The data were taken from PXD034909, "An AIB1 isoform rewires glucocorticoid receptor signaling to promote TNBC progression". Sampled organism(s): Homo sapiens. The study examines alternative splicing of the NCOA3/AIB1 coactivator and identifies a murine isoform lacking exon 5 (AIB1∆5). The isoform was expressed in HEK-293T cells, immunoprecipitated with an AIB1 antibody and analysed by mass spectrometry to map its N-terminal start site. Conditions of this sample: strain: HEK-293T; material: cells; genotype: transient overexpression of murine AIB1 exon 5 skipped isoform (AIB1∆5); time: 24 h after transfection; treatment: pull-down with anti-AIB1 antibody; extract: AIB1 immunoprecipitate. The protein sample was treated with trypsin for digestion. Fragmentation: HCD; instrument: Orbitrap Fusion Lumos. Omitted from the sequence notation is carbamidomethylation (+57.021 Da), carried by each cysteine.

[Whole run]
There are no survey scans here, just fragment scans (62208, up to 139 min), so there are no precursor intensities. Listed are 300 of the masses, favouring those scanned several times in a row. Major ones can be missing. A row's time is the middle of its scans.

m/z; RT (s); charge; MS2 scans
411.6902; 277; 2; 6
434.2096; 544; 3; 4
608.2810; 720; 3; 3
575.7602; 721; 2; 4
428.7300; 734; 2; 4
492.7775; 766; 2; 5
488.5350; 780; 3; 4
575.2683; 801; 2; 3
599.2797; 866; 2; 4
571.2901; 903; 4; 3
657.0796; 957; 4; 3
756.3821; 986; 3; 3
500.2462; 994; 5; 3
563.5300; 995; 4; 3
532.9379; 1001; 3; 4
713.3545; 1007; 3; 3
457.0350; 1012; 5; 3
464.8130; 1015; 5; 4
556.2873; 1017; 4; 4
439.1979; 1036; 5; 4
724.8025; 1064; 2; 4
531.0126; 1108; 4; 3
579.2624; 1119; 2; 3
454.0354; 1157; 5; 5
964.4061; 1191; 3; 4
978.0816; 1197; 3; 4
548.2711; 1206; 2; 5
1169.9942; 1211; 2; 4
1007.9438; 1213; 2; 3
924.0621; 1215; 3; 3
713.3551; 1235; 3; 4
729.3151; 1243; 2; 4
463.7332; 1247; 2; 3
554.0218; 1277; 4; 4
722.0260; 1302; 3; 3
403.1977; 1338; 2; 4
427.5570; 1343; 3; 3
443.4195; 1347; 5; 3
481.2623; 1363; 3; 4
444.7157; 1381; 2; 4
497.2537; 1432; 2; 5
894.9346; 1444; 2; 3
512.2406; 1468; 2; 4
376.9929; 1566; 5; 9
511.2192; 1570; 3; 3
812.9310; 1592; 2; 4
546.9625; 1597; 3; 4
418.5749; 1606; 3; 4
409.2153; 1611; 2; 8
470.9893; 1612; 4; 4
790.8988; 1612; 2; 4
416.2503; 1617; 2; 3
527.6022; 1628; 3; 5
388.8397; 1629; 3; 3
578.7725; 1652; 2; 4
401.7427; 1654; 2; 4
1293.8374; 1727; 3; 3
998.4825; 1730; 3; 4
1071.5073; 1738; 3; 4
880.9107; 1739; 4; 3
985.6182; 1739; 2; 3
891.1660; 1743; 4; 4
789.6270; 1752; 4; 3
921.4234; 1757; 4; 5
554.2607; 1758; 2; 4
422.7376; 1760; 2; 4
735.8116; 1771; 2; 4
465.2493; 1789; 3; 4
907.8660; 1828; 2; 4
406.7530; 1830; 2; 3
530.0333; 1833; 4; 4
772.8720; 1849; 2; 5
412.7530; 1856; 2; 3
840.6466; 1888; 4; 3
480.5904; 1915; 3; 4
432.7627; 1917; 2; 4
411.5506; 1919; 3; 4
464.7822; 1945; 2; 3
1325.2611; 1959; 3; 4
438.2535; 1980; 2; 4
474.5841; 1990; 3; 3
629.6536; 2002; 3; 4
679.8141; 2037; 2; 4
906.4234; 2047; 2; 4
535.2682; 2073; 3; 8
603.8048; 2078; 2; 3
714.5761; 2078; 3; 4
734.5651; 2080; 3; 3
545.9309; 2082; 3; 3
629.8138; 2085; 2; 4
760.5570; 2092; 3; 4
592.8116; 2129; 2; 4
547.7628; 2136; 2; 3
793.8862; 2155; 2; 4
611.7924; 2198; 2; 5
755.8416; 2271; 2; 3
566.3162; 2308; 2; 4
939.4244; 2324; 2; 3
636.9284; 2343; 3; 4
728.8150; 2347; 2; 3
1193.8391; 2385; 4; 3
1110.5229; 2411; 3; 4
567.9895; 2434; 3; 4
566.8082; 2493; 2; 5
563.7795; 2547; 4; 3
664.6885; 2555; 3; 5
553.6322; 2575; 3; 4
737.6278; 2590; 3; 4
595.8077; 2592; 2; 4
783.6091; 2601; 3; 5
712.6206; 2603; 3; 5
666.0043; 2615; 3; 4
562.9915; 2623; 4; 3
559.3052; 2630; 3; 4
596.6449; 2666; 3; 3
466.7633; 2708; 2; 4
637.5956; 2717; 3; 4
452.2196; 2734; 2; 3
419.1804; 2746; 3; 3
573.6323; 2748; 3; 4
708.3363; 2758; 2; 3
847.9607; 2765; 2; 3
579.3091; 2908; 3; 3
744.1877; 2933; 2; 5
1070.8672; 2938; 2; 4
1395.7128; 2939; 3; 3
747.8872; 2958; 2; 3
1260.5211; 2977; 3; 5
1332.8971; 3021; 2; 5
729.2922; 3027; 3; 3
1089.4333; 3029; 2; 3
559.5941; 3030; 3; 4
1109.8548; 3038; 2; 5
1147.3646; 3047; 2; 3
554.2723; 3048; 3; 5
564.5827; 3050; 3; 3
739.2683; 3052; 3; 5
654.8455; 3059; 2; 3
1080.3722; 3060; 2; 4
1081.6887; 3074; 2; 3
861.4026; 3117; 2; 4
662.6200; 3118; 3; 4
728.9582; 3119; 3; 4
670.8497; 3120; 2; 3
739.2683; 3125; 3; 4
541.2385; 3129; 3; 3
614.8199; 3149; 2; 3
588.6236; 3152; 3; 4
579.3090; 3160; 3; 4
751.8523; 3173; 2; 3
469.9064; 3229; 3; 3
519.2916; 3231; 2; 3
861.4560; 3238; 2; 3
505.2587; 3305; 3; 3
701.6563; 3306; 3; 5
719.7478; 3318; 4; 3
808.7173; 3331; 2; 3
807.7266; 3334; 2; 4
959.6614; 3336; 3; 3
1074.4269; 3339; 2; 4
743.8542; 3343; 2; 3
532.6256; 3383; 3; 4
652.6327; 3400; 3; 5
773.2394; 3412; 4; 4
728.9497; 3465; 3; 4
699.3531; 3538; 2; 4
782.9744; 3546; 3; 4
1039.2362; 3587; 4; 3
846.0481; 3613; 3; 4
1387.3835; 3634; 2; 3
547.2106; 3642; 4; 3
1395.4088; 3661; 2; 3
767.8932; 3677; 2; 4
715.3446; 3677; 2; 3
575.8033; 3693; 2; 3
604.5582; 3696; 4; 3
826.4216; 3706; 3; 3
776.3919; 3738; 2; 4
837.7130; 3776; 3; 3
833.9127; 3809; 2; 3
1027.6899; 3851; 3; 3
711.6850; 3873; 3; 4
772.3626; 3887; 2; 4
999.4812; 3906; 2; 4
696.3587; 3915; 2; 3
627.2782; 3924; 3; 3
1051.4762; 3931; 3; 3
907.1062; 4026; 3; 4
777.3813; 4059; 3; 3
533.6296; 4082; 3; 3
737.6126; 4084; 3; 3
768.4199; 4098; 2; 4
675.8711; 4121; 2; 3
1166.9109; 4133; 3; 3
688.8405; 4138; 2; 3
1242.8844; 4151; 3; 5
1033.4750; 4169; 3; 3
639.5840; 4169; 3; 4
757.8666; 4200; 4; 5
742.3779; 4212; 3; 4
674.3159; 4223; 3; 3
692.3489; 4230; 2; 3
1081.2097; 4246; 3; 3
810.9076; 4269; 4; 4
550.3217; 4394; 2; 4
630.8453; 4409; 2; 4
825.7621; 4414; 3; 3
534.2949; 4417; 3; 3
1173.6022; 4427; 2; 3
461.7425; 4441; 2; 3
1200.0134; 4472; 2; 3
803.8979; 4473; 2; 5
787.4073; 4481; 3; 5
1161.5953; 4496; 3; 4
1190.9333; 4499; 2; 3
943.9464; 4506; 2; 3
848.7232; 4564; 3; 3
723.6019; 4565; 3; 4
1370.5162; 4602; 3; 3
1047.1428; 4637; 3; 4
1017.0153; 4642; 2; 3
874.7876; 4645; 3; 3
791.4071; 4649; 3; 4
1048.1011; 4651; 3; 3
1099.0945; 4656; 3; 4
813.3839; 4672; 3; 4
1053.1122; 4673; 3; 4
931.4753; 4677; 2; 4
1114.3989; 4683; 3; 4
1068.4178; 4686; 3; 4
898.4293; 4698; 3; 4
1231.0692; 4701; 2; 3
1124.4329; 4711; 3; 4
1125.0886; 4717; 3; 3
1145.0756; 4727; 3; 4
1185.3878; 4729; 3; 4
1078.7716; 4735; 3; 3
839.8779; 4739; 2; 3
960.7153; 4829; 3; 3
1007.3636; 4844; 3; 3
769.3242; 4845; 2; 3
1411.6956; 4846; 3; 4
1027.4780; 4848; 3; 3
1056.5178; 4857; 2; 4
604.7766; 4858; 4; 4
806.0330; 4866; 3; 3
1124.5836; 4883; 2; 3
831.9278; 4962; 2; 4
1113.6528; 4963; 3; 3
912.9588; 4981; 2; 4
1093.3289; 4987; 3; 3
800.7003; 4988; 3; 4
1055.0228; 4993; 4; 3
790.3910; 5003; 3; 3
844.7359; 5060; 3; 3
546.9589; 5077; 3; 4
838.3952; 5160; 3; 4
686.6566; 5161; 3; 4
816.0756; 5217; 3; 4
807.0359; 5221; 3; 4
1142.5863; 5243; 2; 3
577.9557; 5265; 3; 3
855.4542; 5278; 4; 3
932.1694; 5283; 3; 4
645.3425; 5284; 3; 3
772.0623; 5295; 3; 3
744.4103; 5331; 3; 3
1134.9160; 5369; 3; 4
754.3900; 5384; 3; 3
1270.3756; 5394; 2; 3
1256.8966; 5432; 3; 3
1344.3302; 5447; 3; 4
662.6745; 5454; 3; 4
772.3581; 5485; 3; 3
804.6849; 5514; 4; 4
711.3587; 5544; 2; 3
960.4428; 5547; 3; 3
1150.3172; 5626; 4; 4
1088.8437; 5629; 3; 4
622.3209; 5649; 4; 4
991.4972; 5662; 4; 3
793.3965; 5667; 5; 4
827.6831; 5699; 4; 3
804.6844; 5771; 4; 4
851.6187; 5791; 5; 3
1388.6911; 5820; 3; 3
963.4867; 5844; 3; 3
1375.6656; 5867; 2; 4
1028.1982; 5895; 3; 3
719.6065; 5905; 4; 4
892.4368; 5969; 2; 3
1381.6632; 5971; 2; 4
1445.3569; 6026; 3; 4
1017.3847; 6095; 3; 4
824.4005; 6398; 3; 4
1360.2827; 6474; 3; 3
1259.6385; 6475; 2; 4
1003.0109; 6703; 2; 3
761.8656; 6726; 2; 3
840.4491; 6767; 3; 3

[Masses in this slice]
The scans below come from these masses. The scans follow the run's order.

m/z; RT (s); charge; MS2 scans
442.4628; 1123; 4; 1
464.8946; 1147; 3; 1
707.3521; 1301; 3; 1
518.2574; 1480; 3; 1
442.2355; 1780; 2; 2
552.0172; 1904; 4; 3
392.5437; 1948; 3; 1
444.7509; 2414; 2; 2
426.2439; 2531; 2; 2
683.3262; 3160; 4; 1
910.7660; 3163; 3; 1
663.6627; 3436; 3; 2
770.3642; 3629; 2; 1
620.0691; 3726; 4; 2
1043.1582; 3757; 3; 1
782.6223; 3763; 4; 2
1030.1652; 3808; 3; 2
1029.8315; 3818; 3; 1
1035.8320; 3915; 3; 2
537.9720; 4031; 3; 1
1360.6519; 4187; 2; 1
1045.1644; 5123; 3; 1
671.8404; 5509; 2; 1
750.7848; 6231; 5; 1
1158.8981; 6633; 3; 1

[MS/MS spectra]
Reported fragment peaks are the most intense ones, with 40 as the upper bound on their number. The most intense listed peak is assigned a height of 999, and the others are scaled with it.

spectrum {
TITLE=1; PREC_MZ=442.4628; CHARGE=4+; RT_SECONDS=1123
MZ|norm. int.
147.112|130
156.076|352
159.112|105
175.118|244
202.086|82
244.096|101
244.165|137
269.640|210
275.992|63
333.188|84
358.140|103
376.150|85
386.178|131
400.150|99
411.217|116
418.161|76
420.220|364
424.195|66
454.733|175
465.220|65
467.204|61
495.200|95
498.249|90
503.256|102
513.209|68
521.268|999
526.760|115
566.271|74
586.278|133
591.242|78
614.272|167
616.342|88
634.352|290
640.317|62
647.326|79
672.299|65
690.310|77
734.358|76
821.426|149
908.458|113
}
Fragment annotation: y1 +K (147.112), y8 (821.426), y8++ (411.217), y9 +S (908.458), y9++ (454.733), y10++ +S (498.249), y11++ +G (526.760), b4 (386.178), b6 +PM (614.272), b3-H2O++ (156.076), b5-H2O (465.220), a6 (586.278)
Best match: DGRGPMTGSSGGDR(me2)GGFK
Confidence: 0.35

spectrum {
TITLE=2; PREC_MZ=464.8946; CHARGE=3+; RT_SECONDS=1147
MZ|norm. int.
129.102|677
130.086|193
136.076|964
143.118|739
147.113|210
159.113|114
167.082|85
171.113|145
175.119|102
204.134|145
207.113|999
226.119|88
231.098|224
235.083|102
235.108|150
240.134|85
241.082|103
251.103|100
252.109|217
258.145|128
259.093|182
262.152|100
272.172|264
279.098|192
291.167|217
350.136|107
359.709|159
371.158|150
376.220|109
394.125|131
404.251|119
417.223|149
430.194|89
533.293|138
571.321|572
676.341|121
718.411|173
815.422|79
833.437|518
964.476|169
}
Fragment annotation: y1 +K (147.113), y2 +G (204.134), y3 +S (291.167), y4 +I (404.251), y5 +E (533.293), y7 +GK (718.411), y7++ (359.709), y8 +N(deam) (833.437), y8++ (417.223), y9 +M (964.476), b2 +AV (171.113), y1-H2O (129.102), y1-NH3 (130.086), y5-H2O++ (258.145), y8-H2O (815.422), a2 (143.118), int(N(deam)GKE) (430.194)
Best match: AVEEMN(deam)GKEISGK
Confidence: 0.99

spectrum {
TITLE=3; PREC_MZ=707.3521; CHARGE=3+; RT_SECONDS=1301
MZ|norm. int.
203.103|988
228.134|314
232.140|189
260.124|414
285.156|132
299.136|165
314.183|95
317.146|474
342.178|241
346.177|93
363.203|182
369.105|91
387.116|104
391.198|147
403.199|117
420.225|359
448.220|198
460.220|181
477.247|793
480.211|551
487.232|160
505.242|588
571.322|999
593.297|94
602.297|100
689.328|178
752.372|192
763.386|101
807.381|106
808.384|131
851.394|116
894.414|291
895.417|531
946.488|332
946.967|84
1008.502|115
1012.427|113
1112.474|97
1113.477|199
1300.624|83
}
Fragment annotation: b8++ (477.247), b10++ +YS (602.297), b11 +P (1300.624), b10-H2O++ (593.297)
Best match: RYQYLSAAYSPVTTDTQR
Confidence: 0.60

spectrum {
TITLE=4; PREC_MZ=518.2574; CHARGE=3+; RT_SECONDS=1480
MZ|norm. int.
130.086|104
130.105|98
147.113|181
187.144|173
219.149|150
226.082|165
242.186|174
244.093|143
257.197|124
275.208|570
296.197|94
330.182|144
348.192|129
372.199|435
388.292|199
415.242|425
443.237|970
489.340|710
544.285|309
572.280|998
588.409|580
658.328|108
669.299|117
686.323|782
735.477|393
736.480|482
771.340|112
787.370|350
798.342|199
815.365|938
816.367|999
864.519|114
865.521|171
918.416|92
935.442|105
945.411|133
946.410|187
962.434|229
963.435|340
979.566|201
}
Fragment annotation: y1 +K (147.113), y3 +KL (388.292), y5 +LS (588.409), y6 +F (735.477), y1-NH3 (130.086), y2-H2O (242.186), y6 iso1 (736.480)
Best match: EAGEDEEGFLSKLK isolated at M+1
Confidence: 0.80

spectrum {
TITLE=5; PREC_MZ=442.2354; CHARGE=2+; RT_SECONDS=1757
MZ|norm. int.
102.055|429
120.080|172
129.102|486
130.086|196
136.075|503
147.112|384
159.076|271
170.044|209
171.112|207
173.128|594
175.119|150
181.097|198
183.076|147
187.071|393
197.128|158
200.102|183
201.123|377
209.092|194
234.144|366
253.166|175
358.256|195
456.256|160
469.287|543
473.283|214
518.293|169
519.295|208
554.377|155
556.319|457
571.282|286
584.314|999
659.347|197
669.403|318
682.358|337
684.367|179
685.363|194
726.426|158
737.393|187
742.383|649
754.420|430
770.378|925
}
Fragment annotation: y1 +R (175.119), y6 (584.314), y8 +GL (754.420), b2 +(ac)-SG (187.071), y8-NH3 (737.393), a1 (102.055), a2 (159.076)
Best match: (ac)-SGLSGPPAR
Confidence: 0.99

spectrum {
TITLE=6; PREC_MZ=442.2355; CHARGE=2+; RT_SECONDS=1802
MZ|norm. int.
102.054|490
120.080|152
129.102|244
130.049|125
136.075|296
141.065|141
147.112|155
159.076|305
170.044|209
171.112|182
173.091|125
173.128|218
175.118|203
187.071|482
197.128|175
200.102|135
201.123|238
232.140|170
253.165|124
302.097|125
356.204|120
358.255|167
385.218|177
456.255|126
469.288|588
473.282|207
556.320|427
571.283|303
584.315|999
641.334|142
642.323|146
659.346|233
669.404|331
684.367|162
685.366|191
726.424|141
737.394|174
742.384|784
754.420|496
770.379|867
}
The same precursor as scan 5. Recurring here: scan 5's b2, y1, y6 and y8.
Fragment annotation: y1 +R (175.118), y6 (584.315), y8 +GL (754.420), b1 +(ac)-S (130.049), b2 +G (187.071), y8-NH3 (737.394), a1 (102.054), a2 (159.076)
Best match: (ac)-SGLSGPPAR
Confidence: 0.95

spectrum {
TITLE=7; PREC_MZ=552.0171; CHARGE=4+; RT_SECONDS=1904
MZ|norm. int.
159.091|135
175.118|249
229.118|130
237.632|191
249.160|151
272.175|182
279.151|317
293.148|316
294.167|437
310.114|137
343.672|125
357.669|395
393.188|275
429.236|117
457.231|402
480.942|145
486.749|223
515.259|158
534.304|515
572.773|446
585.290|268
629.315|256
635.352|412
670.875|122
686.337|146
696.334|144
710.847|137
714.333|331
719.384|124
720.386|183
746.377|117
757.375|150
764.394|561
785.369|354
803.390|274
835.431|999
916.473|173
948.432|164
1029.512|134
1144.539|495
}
Fragment annotation: y1 +R (175.118), y4 +PVY (534.304), y5 +T (635.352), y6 +E (764.394), y7 +A (835.431), y8++ +H (486.749), y9 +G (1029.512), y9++ (515.259), y10 +N(deam) (1144.539), y10++ (572.773), y11++ +L (629.315), y12++ +Y (710.847), b2 +RH (294.167), b3 +Y (457.231), b3++ (229.118), b4 +Q (585.290), b4++ (293.148), b5 +E (714.333), b5++ (357.669), b6 +A (785.369), b6++ (393.188), b7 +Y (948.432), a3 (429.236), a5 (686.337), a6 (757.375), int(N(deam)GH) (310.114)
Best match: RHYQEAYLN(deam)GHAETPVYR
Confidence: 0.99

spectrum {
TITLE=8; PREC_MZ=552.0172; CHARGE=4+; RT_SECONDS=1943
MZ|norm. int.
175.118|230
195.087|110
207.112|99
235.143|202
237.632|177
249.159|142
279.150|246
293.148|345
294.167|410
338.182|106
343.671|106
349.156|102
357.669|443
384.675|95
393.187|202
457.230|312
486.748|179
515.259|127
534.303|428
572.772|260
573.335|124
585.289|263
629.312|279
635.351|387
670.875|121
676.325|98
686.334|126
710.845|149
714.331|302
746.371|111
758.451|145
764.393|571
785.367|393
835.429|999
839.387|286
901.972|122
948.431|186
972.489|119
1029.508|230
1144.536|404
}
Same precursor as scan 7. The peaks in common include scan 7's y7, y8++, y9, y9++, y10, y10++, y11++ and y12++.
Fragment annotation: y1 +R (175.118), y2 +Y (338.182), y4 +PV (534.303), y5 +T (635.351), y6 +E (764.393), y7 +A (835.429), y8 +H (972.489), y8++ (486.748), y9 +G (1029.508), y9++ (515.259), y10 +N(deam) (1144.536), y10++ (572.772), y11++ +L (629.312), y12++ +Y (710.845), b2 +RH (294.167), b3 +Y (457.230), b4 +Q (585.289), b4++ (293.148), b5 +E (714.331), b5++ (357.669), b6 +A (785.367), b6++ (393.187), b7 +Y (948.431), b5-NH3++ (349.156), b6-NH3++ (384.675), a5 (686.334), int(GH) (195.087)
Best match: RHYQEAYLN(deam)GHAETPVYR
Confidence: 0.99

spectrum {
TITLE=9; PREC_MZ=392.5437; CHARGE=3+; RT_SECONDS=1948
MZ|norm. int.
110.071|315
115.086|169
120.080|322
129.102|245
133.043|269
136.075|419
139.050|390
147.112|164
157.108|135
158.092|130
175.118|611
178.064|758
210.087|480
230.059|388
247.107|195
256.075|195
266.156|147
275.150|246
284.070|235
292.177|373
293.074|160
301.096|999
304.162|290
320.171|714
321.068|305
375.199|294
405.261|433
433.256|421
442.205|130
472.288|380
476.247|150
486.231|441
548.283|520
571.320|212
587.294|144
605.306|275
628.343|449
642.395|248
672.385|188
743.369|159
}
Fragment annotation: y1 +R (175.118), y2 +E (304.162), y3 +A (375.199), y5 +LT(-h2o) (571.320), y6 +G (628.343), y7 +D (743.369), b2 +RY (320.171), b3 +L (433.256), b4 +D (548.283), b5 +G (605.306), y1-H2O (157.108), y1-NH3 (158.092), b5-H2O (587.294), a2 (292.177), a3 (405.261), imm(Y) (136.075)
Best match: RYLDGLT(-h2o)AER
Confidence: 0.65

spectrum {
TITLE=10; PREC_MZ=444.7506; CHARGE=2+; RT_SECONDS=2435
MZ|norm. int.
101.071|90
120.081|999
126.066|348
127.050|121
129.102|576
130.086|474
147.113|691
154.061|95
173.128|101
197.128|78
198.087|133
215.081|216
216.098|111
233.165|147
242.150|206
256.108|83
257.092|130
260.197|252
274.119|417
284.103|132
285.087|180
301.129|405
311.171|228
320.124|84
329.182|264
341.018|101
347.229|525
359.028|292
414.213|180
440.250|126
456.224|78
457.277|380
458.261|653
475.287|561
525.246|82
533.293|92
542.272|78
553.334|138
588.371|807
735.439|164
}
Fragment annotation: y1 +K (147.113), y5 (475.287), y6 +L (588.371), b2 +YH (301.129), b3 +L (414.213), y1-H2O (129.102), y1-NH3 (130.086), y5-H2O (457.277), y5-NH3 (458.261), int(GTVA) (329.182)
Best match: YHLGTVAK
Confidence: 0.85

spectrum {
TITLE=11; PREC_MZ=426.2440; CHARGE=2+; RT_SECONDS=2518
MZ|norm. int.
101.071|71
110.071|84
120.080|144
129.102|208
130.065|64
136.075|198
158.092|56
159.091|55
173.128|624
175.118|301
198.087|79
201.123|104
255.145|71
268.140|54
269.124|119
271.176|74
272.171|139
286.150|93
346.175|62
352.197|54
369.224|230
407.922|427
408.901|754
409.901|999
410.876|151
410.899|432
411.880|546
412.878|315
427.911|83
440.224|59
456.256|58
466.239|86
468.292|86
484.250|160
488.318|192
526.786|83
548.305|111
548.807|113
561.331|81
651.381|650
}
Fragment annotation: y1 +R (175.118), y2 +P (272.171), y3 +P (369.224), y1-NH3 (158.092), y2-NH3 (255.145), y3-NH3 (352.197), b4-NH3 (466.239), imm(Q) (101.071)
Best match: TPRQPPR
Confidence: 0.90

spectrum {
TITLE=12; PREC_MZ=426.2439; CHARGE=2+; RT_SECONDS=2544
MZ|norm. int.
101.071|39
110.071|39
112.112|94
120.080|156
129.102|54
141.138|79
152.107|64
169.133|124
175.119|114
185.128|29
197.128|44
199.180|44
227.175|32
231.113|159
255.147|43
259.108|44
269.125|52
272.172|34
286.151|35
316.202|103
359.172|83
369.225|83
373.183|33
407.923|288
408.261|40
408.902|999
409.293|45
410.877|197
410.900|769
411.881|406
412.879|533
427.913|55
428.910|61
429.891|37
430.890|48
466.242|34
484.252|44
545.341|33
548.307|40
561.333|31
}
Same precursor as scan 11 and at about the same time. The peaks in common include scan 11's y1, y2 and y3.
Fragment annotation: y1 +R (175.119), y2 +P (272.172), y3 +P (369.225), y2-NH3 (255.147), b4-NH3 (466.242), imm(Q) (101.071)
Best match: TPRQPPR
Confidence: 0.90

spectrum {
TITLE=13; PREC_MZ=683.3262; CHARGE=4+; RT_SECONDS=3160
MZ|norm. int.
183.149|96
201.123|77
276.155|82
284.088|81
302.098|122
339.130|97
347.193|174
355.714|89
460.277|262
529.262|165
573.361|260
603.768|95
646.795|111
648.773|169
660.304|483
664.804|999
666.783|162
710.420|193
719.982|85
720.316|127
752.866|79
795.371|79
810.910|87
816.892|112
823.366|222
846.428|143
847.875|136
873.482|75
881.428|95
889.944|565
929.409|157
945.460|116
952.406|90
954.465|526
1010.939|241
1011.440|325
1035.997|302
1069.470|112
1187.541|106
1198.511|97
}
Fragment annotation: y2 +EK (276.155), y3 +A (347.193), y4 +L (460.277), y5 +L (573.361), y6 +H (710.420), y6++ (355.714), y7 +Y (873.482), y13++ (810.910), y14++ +A (846.428), y15++ +S (889.944), y16++ +E (954.465), y17++ +Y (1035.997), y20++ +GDM (1187.541), b5 (529.262), b6 +M (660.304), b7 +Y (823.366), b8 +E (952.406), b15++ (847.875), b16++ +Y (929.409), b17++ +Y (1010.939), b18+++ +H (719.982), b20+++ +LL (795.371), y15-NH3++ (881.428), y16-H2O++ (945.460), int(EGD-H2O) (284.088), int(EGD) (302.098), b18+++ iso1 (720.316), b17++ iso1 (1011.440)
Best match: KVEGDMYESANNRAEYYHLLAEK
Confidence: 0.99

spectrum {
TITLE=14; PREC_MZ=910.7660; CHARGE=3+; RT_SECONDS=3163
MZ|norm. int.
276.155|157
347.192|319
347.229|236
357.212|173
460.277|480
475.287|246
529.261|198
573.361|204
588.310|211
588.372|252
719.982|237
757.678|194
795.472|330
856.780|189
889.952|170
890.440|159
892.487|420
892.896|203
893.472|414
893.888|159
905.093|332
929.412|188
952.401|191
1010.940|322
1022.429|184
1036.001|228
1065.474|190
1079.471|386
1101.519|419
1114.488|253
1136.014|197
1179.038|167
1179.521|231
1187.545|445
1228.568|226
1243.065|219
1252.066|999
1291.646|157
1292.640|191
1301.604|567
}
Same neutral mass as scan 13, in a different charge state and at about the same time. Recurring here: scan 13's b17++, y2, y3, y4, y5, y15++, y17++ and y20++.
Fragment annotation: y2 +EK (276.155), y3 +A (347.192), y4 +L (460.277), y5 +L (573.361), y15++ (889.952), y17++ +YE (1036.001), y18++ +M (1101.519), y20++ +GD (1187.545), y21++ +E (1252.066), y22++ +V (1301.604), b3 +KVE (357.212), b5 +GD (529.261), b8 +MYE (952.401), b16++ (929.412), b17++ +Y (1010.940), b18++ +H (1079.471), b19++ +L (1136.014), y20-NH3++ (1179.038), y21-H2O++ (1243.065), p-NH3+++ (905.093)
Best match: KVEGDMYESANNRAEYYHLLAEK
Confidence: 0.99

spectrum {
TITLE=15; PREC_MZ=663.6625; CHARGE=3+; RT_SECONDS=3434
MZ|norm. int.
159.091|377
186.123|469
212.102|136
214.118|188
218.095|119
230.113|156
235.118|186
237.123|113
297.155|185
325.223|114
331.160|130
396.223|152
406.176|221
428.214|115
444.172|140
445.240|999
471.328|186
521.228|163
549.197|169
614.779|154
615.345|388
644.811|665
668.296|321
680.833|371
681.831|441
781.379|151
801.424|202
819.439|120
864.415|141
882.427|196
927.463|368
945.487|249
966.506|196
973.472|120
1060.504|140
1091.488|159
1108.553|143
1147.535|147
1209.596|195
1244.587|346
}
Fragment annotation: y4 (445.240), y6 +GL (615.345), y7 +W (801.424), y9 +GD (973.472), y10 +S (1060.504), y11 +S (1147.535), y12 +P (1244.587), b2 +NV (214.118), y3-NH3 (331.160), y4-NH3 (428.214), b3-H2O (297.155), b4-H2O (396.223), a2 (186.123), int(PN) (212.102), int(TQ) (230.113), int(PSSGD) (444.172), imm(W) (159.091)
Best match: NVTVTQTPSSGDWGLPNSK isolated at M+1
Confidence: 0.90

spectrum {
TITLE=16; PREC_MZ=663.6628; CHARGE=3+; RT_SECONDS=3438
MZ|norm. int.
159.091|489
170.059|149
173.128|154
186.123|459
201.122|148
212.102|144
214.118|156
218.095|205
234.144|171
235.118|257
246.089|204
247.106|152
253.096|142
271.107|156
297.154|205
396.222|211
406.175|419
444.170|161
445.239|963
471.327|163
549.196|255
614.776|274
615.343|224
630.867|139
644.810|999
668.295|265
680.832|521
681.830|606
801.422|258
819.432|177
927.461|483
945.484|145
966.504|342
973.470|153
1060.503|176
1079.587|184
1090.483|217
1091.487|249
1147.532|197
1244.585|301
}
Fragment annotation: y2 +SK (234.144), y4 +PN (445.239), y6 +GL (615.343), y7 +W (801.422), y9 +GD (973.470), y10 +S (1060.503), y11 +S (1147.532), y12 +P (1244.585), b2 +NV (214.118), b3-H2O (297.154), b4-H2O (396.222), a2 (186.123), int(PSSGD) (444.170), imm(W) (159.091)
Best match: NVTVTQTPSSGDWGLPNSK isolated at M+1
Confidence: 0.99

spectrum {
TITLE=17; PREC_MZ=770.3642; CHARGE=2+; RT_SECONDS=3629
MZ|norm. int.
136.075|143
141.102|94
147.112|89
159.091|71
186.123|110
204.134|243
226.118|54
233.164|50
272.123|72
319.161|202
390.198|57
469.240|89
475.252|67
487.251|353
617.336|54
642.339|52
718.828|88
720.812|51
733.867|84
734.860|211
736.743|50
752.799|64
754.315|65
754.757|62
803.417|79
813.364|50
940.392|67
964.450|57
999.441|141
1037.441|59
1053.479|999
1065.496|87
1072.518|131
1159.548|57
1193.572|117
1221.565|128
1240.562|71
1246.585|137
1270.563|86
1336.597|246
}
Fragment annotation: y1 +K (147.112), y2 +G (204.134), y3 +N(deam) (319.161), y4 +A (390.198), y5 +P (487.251), y11 (1240.562), b8 (1053.479), b10 +PA (1221.565), b11 +N(deam) (1336.597), y2-H2O (186.123), a10 (1193.572), imm(Y) (136.075), imm(W) (159.091)
Best match: LWGDRYFDPAN(deam)GK
Confidence: 0.99

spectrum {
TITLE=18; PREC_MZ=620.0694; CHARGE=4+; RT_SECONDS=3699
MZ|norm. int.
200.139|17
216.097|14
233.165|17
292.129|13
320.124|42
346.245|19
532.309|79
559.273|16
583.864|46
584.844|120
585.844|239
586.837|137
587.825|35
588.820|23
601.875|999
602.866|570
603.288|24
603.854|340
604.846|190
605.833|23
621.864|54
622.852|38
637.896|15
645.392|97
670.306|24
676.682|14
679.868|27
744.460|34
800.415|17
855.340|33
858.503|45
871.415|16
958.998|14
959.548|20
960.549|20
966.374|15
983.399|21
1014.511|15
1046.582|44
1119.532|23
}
Fragment annotation: y3 +AKK (346.245), y5 +GE (532.309), y6 +L (645.392), y7 +V (744.460), y8 +N (858.503), y9 +T (959.548), y10 +S (1046.582), y11++ +Q (587.825), y13++ +PS (679.868), y18++ (958.998), b3 +N(deam)GF (320.124), b10 (1119.532), y19-NH3++ (1014.511), a3 (292.129), y9 iso1 (960.549)
Best match: N(deam)GFIQSLKDDPSQSTNVLGEAKK
Confidence: 0.90

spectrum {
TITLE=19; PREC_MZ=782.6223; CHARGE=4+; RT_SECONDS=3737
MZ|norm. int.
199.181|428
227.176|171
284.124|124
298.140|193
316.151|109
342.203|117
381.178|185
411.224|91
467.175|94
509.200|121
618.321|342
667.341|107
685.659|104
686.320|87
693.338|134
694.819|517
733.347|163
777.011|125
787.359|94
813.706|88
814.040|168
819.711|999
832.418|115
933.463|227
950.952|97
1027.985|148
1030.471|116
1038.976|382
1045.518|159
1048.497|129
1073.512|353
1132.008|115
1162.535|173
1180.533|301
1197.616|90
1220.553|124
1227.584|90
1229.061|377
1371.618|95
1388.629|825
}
Fragment annotation: y5 (618.321), y6 +D (733.347), y7 +V (832.418), y8 +T (933.463), y9 +D (1048.497), y10 +N (1162.535), y12 +PE (1388.629), y12++ (694.819), y17++ (950.952), y19++ +PG (1027.985), y19+++ (685.659), y21++ +GE(na) (1132.008), y22++ +P (1180.533), y22+++ (787.359), y23++ +P (1229.061), y23+++ (819.711), b2 +LL (227.176), b3 +D (342.203), b10 (1073.512), b12 +PG (1227.584), y9-H2O (1030.471), y23-NH3++ (1220.553), b4-H2O (411.224), a2 (199.181), a10 (1045.518), int(LDS-H2O) (298.140), int(LDS) (316.151), int(EPPG) (381.178)
Best match: LLDSLEPPGEPGPSTNIPENDTVDGREEK, carrying a sodium ion in place of a proton (+21.982 Da) at an undetermined site
Confidence: 0.90

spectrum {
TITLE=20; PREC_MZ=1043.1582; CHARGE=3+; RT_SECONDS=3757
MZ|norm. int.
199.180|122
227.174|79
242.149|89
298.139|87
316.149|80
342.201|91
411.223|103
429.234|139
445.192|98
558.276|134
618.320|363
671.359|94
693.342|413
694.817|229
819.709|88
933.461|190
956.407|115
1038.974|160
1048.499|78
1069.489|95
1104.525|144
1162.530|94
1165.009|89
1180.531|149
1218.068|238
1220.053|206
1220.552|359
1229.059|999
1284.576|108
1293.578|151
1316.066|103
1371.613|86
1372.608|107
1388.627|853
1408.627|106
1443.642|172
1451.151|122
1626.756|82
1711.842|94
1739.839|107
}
Fragment annotation: y5 (618.320), y8 +TVD (933.461), y10 +ND (1162.530), y12 +PE (1388.627), y12++ (694.817), y22++ (1180.531), y23++ +P (1229.059), y24++ +E (1293.578), y27++ +DSL (1451.151), b2 +LL (227.174), b3 +D (342.201), b4 +S (429.234), b6 +LE (671.359), b16 (1626.756), b17 +I (1739.839), y23-H2O++ (1220.053), y23-NH3++ (1220.552), y24-H2O++ (1284.576), b4-H2O (411.223), a2 (199.180), a17 (1711.842), int(LDS-H2O) (298.139), int(LDS) (316.149), int(DSLE) (445.192)
Best match: LLDSLEPPGEPGPSTNIPENDTVDGREEK and a sodium ion in place of a proton (+21.982 Da), position not fixed by the fragments
Confidence: 0.40

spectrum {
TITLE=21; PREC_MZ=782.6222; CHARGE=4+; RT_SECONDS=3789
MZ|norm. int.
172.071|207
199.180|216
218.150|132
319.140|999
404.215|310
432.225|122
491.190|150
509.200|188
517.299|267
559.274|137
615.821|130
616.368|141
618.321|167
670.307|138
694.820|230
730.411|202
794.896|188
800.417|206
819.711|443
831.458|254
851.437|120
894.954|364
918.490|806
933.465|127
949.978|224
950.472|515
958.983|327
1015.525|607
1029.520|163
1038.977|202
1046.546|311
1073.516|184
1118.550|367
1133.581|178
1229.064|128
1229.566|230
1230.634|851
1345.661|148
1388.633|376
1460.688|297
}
Fragment annotation: y5 (618.321), y8 +TVD (933.465), y12 (1388.633), y12++ (694.820), y23++ (1229.064), y23+++ (819.711), b10 (1073.516), a2 (199.180), y23++ iso1 (1229.566)
Best match: LLDSLEPPGEPGPSTNIPENDTVDGREEK with a sodium ion in place of a proton (+21.982 Da); the site is not settled
Confidence: 0.40

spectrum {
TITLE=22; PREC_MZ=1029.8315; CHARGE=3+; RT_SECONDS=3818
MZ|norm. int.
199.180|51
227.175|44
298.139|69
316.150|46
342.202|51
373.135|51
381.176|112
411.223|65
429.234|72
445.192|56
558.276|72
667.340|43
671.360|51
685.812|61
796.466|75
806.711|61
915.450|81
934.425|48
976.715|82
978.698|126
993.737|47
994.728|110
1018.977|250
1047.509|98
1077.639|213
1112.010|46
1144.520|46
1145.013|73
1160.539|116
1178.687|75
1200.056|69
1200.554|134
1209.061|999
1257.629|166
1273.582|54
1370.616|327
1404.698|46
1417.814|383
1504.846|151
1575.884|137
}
Fragment annotation: y8 (915.450), y10 +ND (1144.520), y12 +PE (1370.616), y12++ (685.812), y19++ (1018.977), y21++ +GE (1112.010), y22++ +P (1160.539), y23++ +P (1209.061), b2 +LL (227.175), b3 +D (342.202), b4 +S (429.234), b6 +LE (671.360), y23-H2O++ (1200.056), y23-NH3++ (1200.554), b4-H2O (411.223), a2 (199.180), int(DT(-h2o)V) (298.139), int(LDS) (316.150), int(EPPG) (381.176), int(DSLE) (445.192)
Best match: LLDSLEPPGEPGPSTNIPENDT(-h2o)VDGREEK
Confidence: 0.20
Not ruled out: LLDSLEPPGEPGPSTNIPENDTVD(-h2o)GREEK (confidence 0.10)
The peaks do not settle the modification site.

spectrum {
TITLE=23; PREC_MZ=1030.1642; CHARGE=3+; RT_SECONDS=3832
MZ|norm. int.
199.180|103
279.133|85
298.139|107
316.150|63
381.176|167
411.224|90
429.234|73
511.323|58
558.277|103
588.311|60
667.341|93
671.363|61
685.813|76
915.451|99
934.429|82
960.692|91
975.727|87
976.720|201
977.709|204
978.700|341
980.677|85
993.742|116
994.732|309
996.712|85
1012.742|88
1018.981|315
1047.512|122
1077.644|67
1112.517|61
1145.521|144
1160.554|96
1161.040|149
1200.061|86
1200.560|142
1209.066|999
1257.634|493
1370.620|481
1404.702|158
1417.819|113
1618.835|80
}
Fragment annotation: y10 (1145.521), y21++ (1112.517), y22++ +P (1161.040), b4 (429.234), b6 +LE (671.363), y8-H2O (915.451), y23-H2O++ (1200.560), b4-H2O (411.224), a2 (199.180)
Best match: LLDSLEPPGEPGPSTNIPEN(-nh3)DTVDGREEK
Confidence: 0.30

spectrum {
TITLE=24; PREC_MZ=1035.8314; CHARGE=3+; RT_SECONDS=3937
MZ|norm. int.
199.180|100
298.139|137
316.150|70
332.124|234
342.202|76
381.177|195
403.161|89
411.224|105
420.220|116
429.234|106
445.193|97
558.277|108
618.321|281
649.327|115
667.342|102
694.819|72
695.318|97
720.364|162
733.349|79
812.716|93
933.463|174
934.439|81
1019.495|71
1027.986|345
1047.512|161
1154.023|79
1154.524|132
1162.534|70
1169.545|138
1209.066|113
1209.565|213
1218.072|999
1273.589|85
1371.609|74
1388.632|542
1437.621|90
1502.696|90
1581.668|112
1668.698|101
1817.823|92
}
Relative to scan 19, the neutral mass is about 21.99 Da lighter. Shared peaks include scan 19's b3, y5, y6, y8, y10, y12, y12++ and y19++. Moved by the same mass, divided by the ion's charge: that scan's y22++ to 1169.545, y23++ to 1218.072.
Fragment annotation: y5 (618.321), y6 +D (733.349), y8 +TV (933.463), y10 +ND (1162.534), y12 +PE (1388.632), y12++ (694.819), y19++ (1027.986), y22++ +PGE (1169.545), y23++ +P (1218.072), b3 +LLD (342.202), b4 +S (429.234), y12-NH3 (1371.609), y23-H2O++ (1209.066), y23-NH3++ (1209.565), b4-H2O (411.224), a2 (199.180), int(LDS-H2O) (298.139), int(LDS) (316.150), int(EPPG) (381.177), int(DSLE) (445.193), y12++ iso1 (695.318)
Best match: LLDSLEPPGEPGPSTNIPENDTVDGREEK
Confidence: 0.90

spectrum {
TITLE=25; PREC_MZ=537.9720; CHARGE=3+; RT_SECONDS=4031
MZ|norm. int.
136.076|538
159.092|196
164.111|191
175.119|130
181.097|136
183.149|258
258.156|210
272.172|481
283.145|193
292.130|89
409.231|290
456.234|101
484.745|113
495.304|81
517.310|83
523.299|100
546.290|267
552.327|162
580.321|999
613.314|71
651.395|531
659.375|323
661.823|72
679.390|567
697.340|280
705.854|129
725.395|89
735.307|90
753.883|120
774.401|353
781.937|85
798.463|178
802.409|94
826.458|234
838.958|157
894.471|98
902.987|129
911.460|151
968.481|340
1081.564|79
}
Fragment annotation: y1 +R (175.119), y2 +P (272.172), y7 (798.463), b5 (651.395), a2 (283.145), imm(Y) (136.076)
Best match: FYVKIYRAEGLPR
Confidence: 0.40

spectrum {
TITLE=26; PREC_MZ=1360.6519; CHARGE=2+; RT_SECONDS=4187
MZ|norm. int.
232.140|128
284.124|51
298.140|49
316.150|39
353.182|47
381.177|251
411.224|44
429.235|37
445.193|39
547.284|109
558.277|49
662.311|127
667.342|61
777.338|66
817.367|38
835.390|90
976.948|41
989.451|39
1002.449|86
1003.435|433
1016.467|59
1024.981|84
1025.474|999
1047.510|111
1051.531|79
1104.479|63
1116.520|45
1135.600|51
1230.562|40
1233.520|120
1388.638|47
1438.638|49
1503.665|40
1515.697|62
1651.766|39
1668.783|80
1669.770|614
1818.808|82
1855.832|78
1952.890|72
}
Relative to scan 24, the neutral mass is about 385.18 Da lighter. Recurring here: scan 24's b4. Moved by the same mass, divided by the ion's charge: that scan's y10 to 777.338 (y7 here), y12 to 1003.435 (y9 here), y19++ to 835.390 (y16++ here), y22++ to 976.948 (y19++ here), y23++ to 1025.474 (y20++ here).
Fragment annotation: y2 +GR (232.140), y5 +TVD (547.284), y6 +D (662.311), y7 +N(deam) (777.338), y9 +PE (1003.435), y10 +I (1116.520), y11 +N (1230.562), y14 +PST (1515.697), y16 +PG (1669.770), y16++ (835.390), y18 +GE (1855.832), y19 +P (1952.890), y19++ (976.948), y20++ +P (1025.474), b4 (429.235), b10 (1051.531), y16-H2O (1651.766), y20-H2O++ (1016.467), b4-H2O (411.224), int(PGE) (284.124), int(LDS-H2O) (298.140), int(LDS) (316.150), int(EPPG) (381.177), int(DSLE) (445.193)
Best match: LLDSLEPPGEPGPSTNIPEN(deam)DTVDGR
Confidence: 0.98

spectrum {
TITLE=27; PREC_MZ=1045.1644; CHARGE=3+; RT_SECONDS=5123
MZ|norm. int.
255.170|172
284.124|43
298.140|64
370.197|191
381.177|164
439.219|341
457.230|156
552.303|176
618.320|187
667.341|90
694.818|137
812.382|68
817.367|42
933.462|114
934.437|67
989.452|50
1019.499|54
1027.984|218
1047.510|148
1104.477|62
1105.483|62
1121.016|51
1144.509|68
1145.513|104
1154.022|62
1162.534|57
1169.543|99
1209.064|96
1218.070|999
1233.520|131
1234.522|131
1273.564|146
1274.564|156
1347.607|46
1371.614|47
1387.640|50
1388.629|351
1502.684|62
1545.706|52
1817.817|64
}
Fragment annotation: y5 (618.320), y8 +TVD (933.462), y10 +ND (1162.534), y12 +PE (1388.629), y12++ (694.818), y19++ (1027.984), y21++ +GE (1121.016), y22++ +P (1169.543), y23++ +P (1218.070), b2 +(fo)-LL (255.170), b3 +D (370.197), b4 +S (457.230), y10-NH3 (1145.513), y11-H2O (1273.564), y12-NH3 (1371.614), y23-H2O++ (1209.064), b4-H2O (439.219), b5-H2O (552.303), int(PGE) (284.124), int(EPPG) (381.177), y11-H2O iso1 (1274.564)
Best match: (fo)-LLDSLEPPGEPGPSTNIPENDTVDGREEK
Confidence: 0.40

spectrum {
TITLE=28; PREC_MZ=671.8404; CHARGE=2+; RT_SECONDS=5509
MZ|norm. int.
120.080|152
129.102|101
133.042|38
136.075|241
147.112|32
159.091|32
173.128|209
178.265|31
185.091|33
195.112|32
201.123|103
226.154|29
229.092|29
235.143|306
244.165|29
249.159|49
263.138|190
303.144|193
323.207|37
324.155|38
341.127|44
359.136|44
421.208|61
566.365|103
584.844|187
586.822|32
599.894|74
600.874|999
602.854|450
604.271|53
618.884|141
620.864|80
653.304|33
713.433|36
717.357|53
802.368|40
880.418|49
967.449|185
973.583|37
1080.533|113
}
Fragment annotation: y2 +HF (303.144), y5 +DSV (604.271), y6 +L (717.357), y7 +Y (880.418), y8 +S (967.449), y9 +I (1080.533), b2 +VY (263.138), a2 (235.143), imm(F) (120.080), imm(Y) (136.075)
Best match: VYISYLDSVHF
Confidence: 0.99

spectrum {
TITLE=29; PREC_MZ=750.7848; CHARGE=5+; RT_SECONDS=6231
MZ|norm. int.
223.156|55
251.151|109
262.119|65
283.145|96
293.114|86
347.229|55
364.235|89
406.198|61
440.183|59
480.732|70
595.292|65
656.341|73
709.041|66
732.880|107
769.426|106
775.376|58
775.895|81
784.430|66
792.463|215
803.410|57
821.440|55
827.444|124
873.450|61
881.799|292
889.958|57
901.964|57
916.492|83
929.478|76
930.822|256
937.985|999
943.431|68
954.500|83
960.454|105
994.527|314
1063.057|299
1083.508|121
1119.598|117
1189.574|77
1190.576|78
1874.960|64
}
Fragment annotation: y3 +SLK (347.229), y7 (792.463), y13++ (775.895), y16 +PNL (1874.960), y16++ (937.985), y17++ +L (994.527), y18++ +H (1063.057), y18+++ (709.041), y19++ +L (1119.598), y20+++ +I (784.430), y21+++ +E (827.444), y22+++ +Y (881.799), y23+++ +F (930.822), y24+++ +A (954.500), b2 +FN (262.119), b6 (775.376), b8 +NA (960.454), b8++ (480.732), b8-NH3 (943.431), b15-H2O++ (929.478), int(LH-CO) (223.156), int(LH) (251.151), int(YE) (293.114), int(ILH) (364.235), int(YEI) (406.198), int(FYE) (440.183)
Best match: FNKEQQNAFYEILHLPNLTEEQRN(deam)GFIQSLK
Confidence: 0.85

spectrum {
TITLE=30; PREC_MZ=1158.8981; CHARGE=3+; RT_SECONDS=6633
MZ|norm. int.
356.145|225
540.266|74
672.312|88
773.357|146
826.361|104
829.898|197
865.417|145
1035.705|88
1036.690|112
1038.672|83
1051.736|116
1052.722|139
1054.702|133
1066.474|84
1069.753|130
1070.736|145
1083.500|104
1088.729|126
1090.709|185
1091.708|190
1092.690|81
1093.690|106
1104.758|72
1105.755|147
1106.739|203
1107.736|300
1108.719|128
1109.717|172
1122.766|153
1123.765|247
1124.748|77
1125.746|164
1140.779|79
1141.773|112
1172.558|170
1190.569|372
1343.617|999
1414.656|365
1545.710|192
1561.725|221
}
Fragment annotation: y7 (826.361), y10 +GTV (1083.500), y12 +PY (1343.617), y12++ (672.312), y13 +A (1414.656), y14 +F (1561.725), b12 (1190.569), b15 +PEE (1545.710), y10-NH3 (1066.474), b12-H2O (1172.558), int(PEE) (356.145), int(PEELA) (540.266)
Best match: IFVGNVDGADTTPEELAALFAPYGTVMSCAVMK
Confidence: 0.60

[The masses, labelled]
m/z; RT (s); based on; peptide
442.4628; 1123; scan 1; DGRGPMTGSSGGDR(me2)GGFK (only a guess)
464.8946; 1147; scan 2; AVEEMN(deam)GKEISGK
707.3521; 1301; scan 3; RYQYLSAAYSPVTTDTQR (uncertain)
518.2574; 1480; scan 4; EAGEDEEGFLSKLK isolated at M+1 (uncertain)
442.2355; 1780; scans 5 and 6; (ac)-SGLSGPPAR
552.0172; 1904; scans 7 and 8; RHYQEAYLN(deam)GHAETPVYR
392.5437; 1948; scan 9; RYLDGLT(-h2o)AER (uncertain)
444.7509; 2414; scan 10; YHLGTVAK
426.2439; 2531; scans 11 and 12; TPRQPPR
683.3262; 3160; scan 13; KVEGDMYESANNRAEYYHLLAEK
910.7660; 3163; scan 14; KVEGDMYESANNRAEYYHLLAEK
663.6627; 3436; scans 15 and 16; NVTVTQTPSSGDWGLPNSK isolated at M+1
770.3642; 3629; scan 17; LWGDRYFDPAN(deam)GK
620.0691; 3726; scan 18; N(deam)GFIQSLKDDPSQSTNVLGEAKK
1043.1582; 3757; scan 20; LLDSLEPPGEPGPSTNIPENDTVDGREEK plus a sodium ion in place of a proton (+21.982 Da), site not determined (only a guess)
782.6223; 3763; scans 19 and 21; LLDSLEPPGEPGPSTNIPENDTVDGREEK and a sodium ion in place of a proton (+21.982 Da), position not fixed by the fragments
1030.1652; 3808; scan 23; LLDSLEPPGEPGPSTNIPEN(-nh3)DTVDGREEK (only a guess)
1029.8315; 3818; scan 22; LLDSLEPPGEPGPSTNIPENDT(-h2o)VDGREEK (only a guess)
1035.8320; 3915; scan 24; LLDSLEPPGEPGPSTNIPENDTVDGREEK
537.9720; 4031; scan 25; FYVKIYRAEGLPR (only a guess)
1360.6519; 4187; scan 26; LLDSLEPPGEPGPSTNIPEN(deam)DTVDGR
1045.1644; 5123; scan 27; (fo)-LLDSLEPPGEPGPSTNIPENDTVDGREEK (only a guess)
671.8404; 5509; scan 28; VYISYLDSVHF
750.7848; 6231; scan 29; FNKEQQNAFYEILHLPNLTEEQRN(deam)GFIQSLK
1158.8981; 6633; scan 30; IFVGNVDGADTTPEELAALFAPYGTVMSCAVMK (uncertain)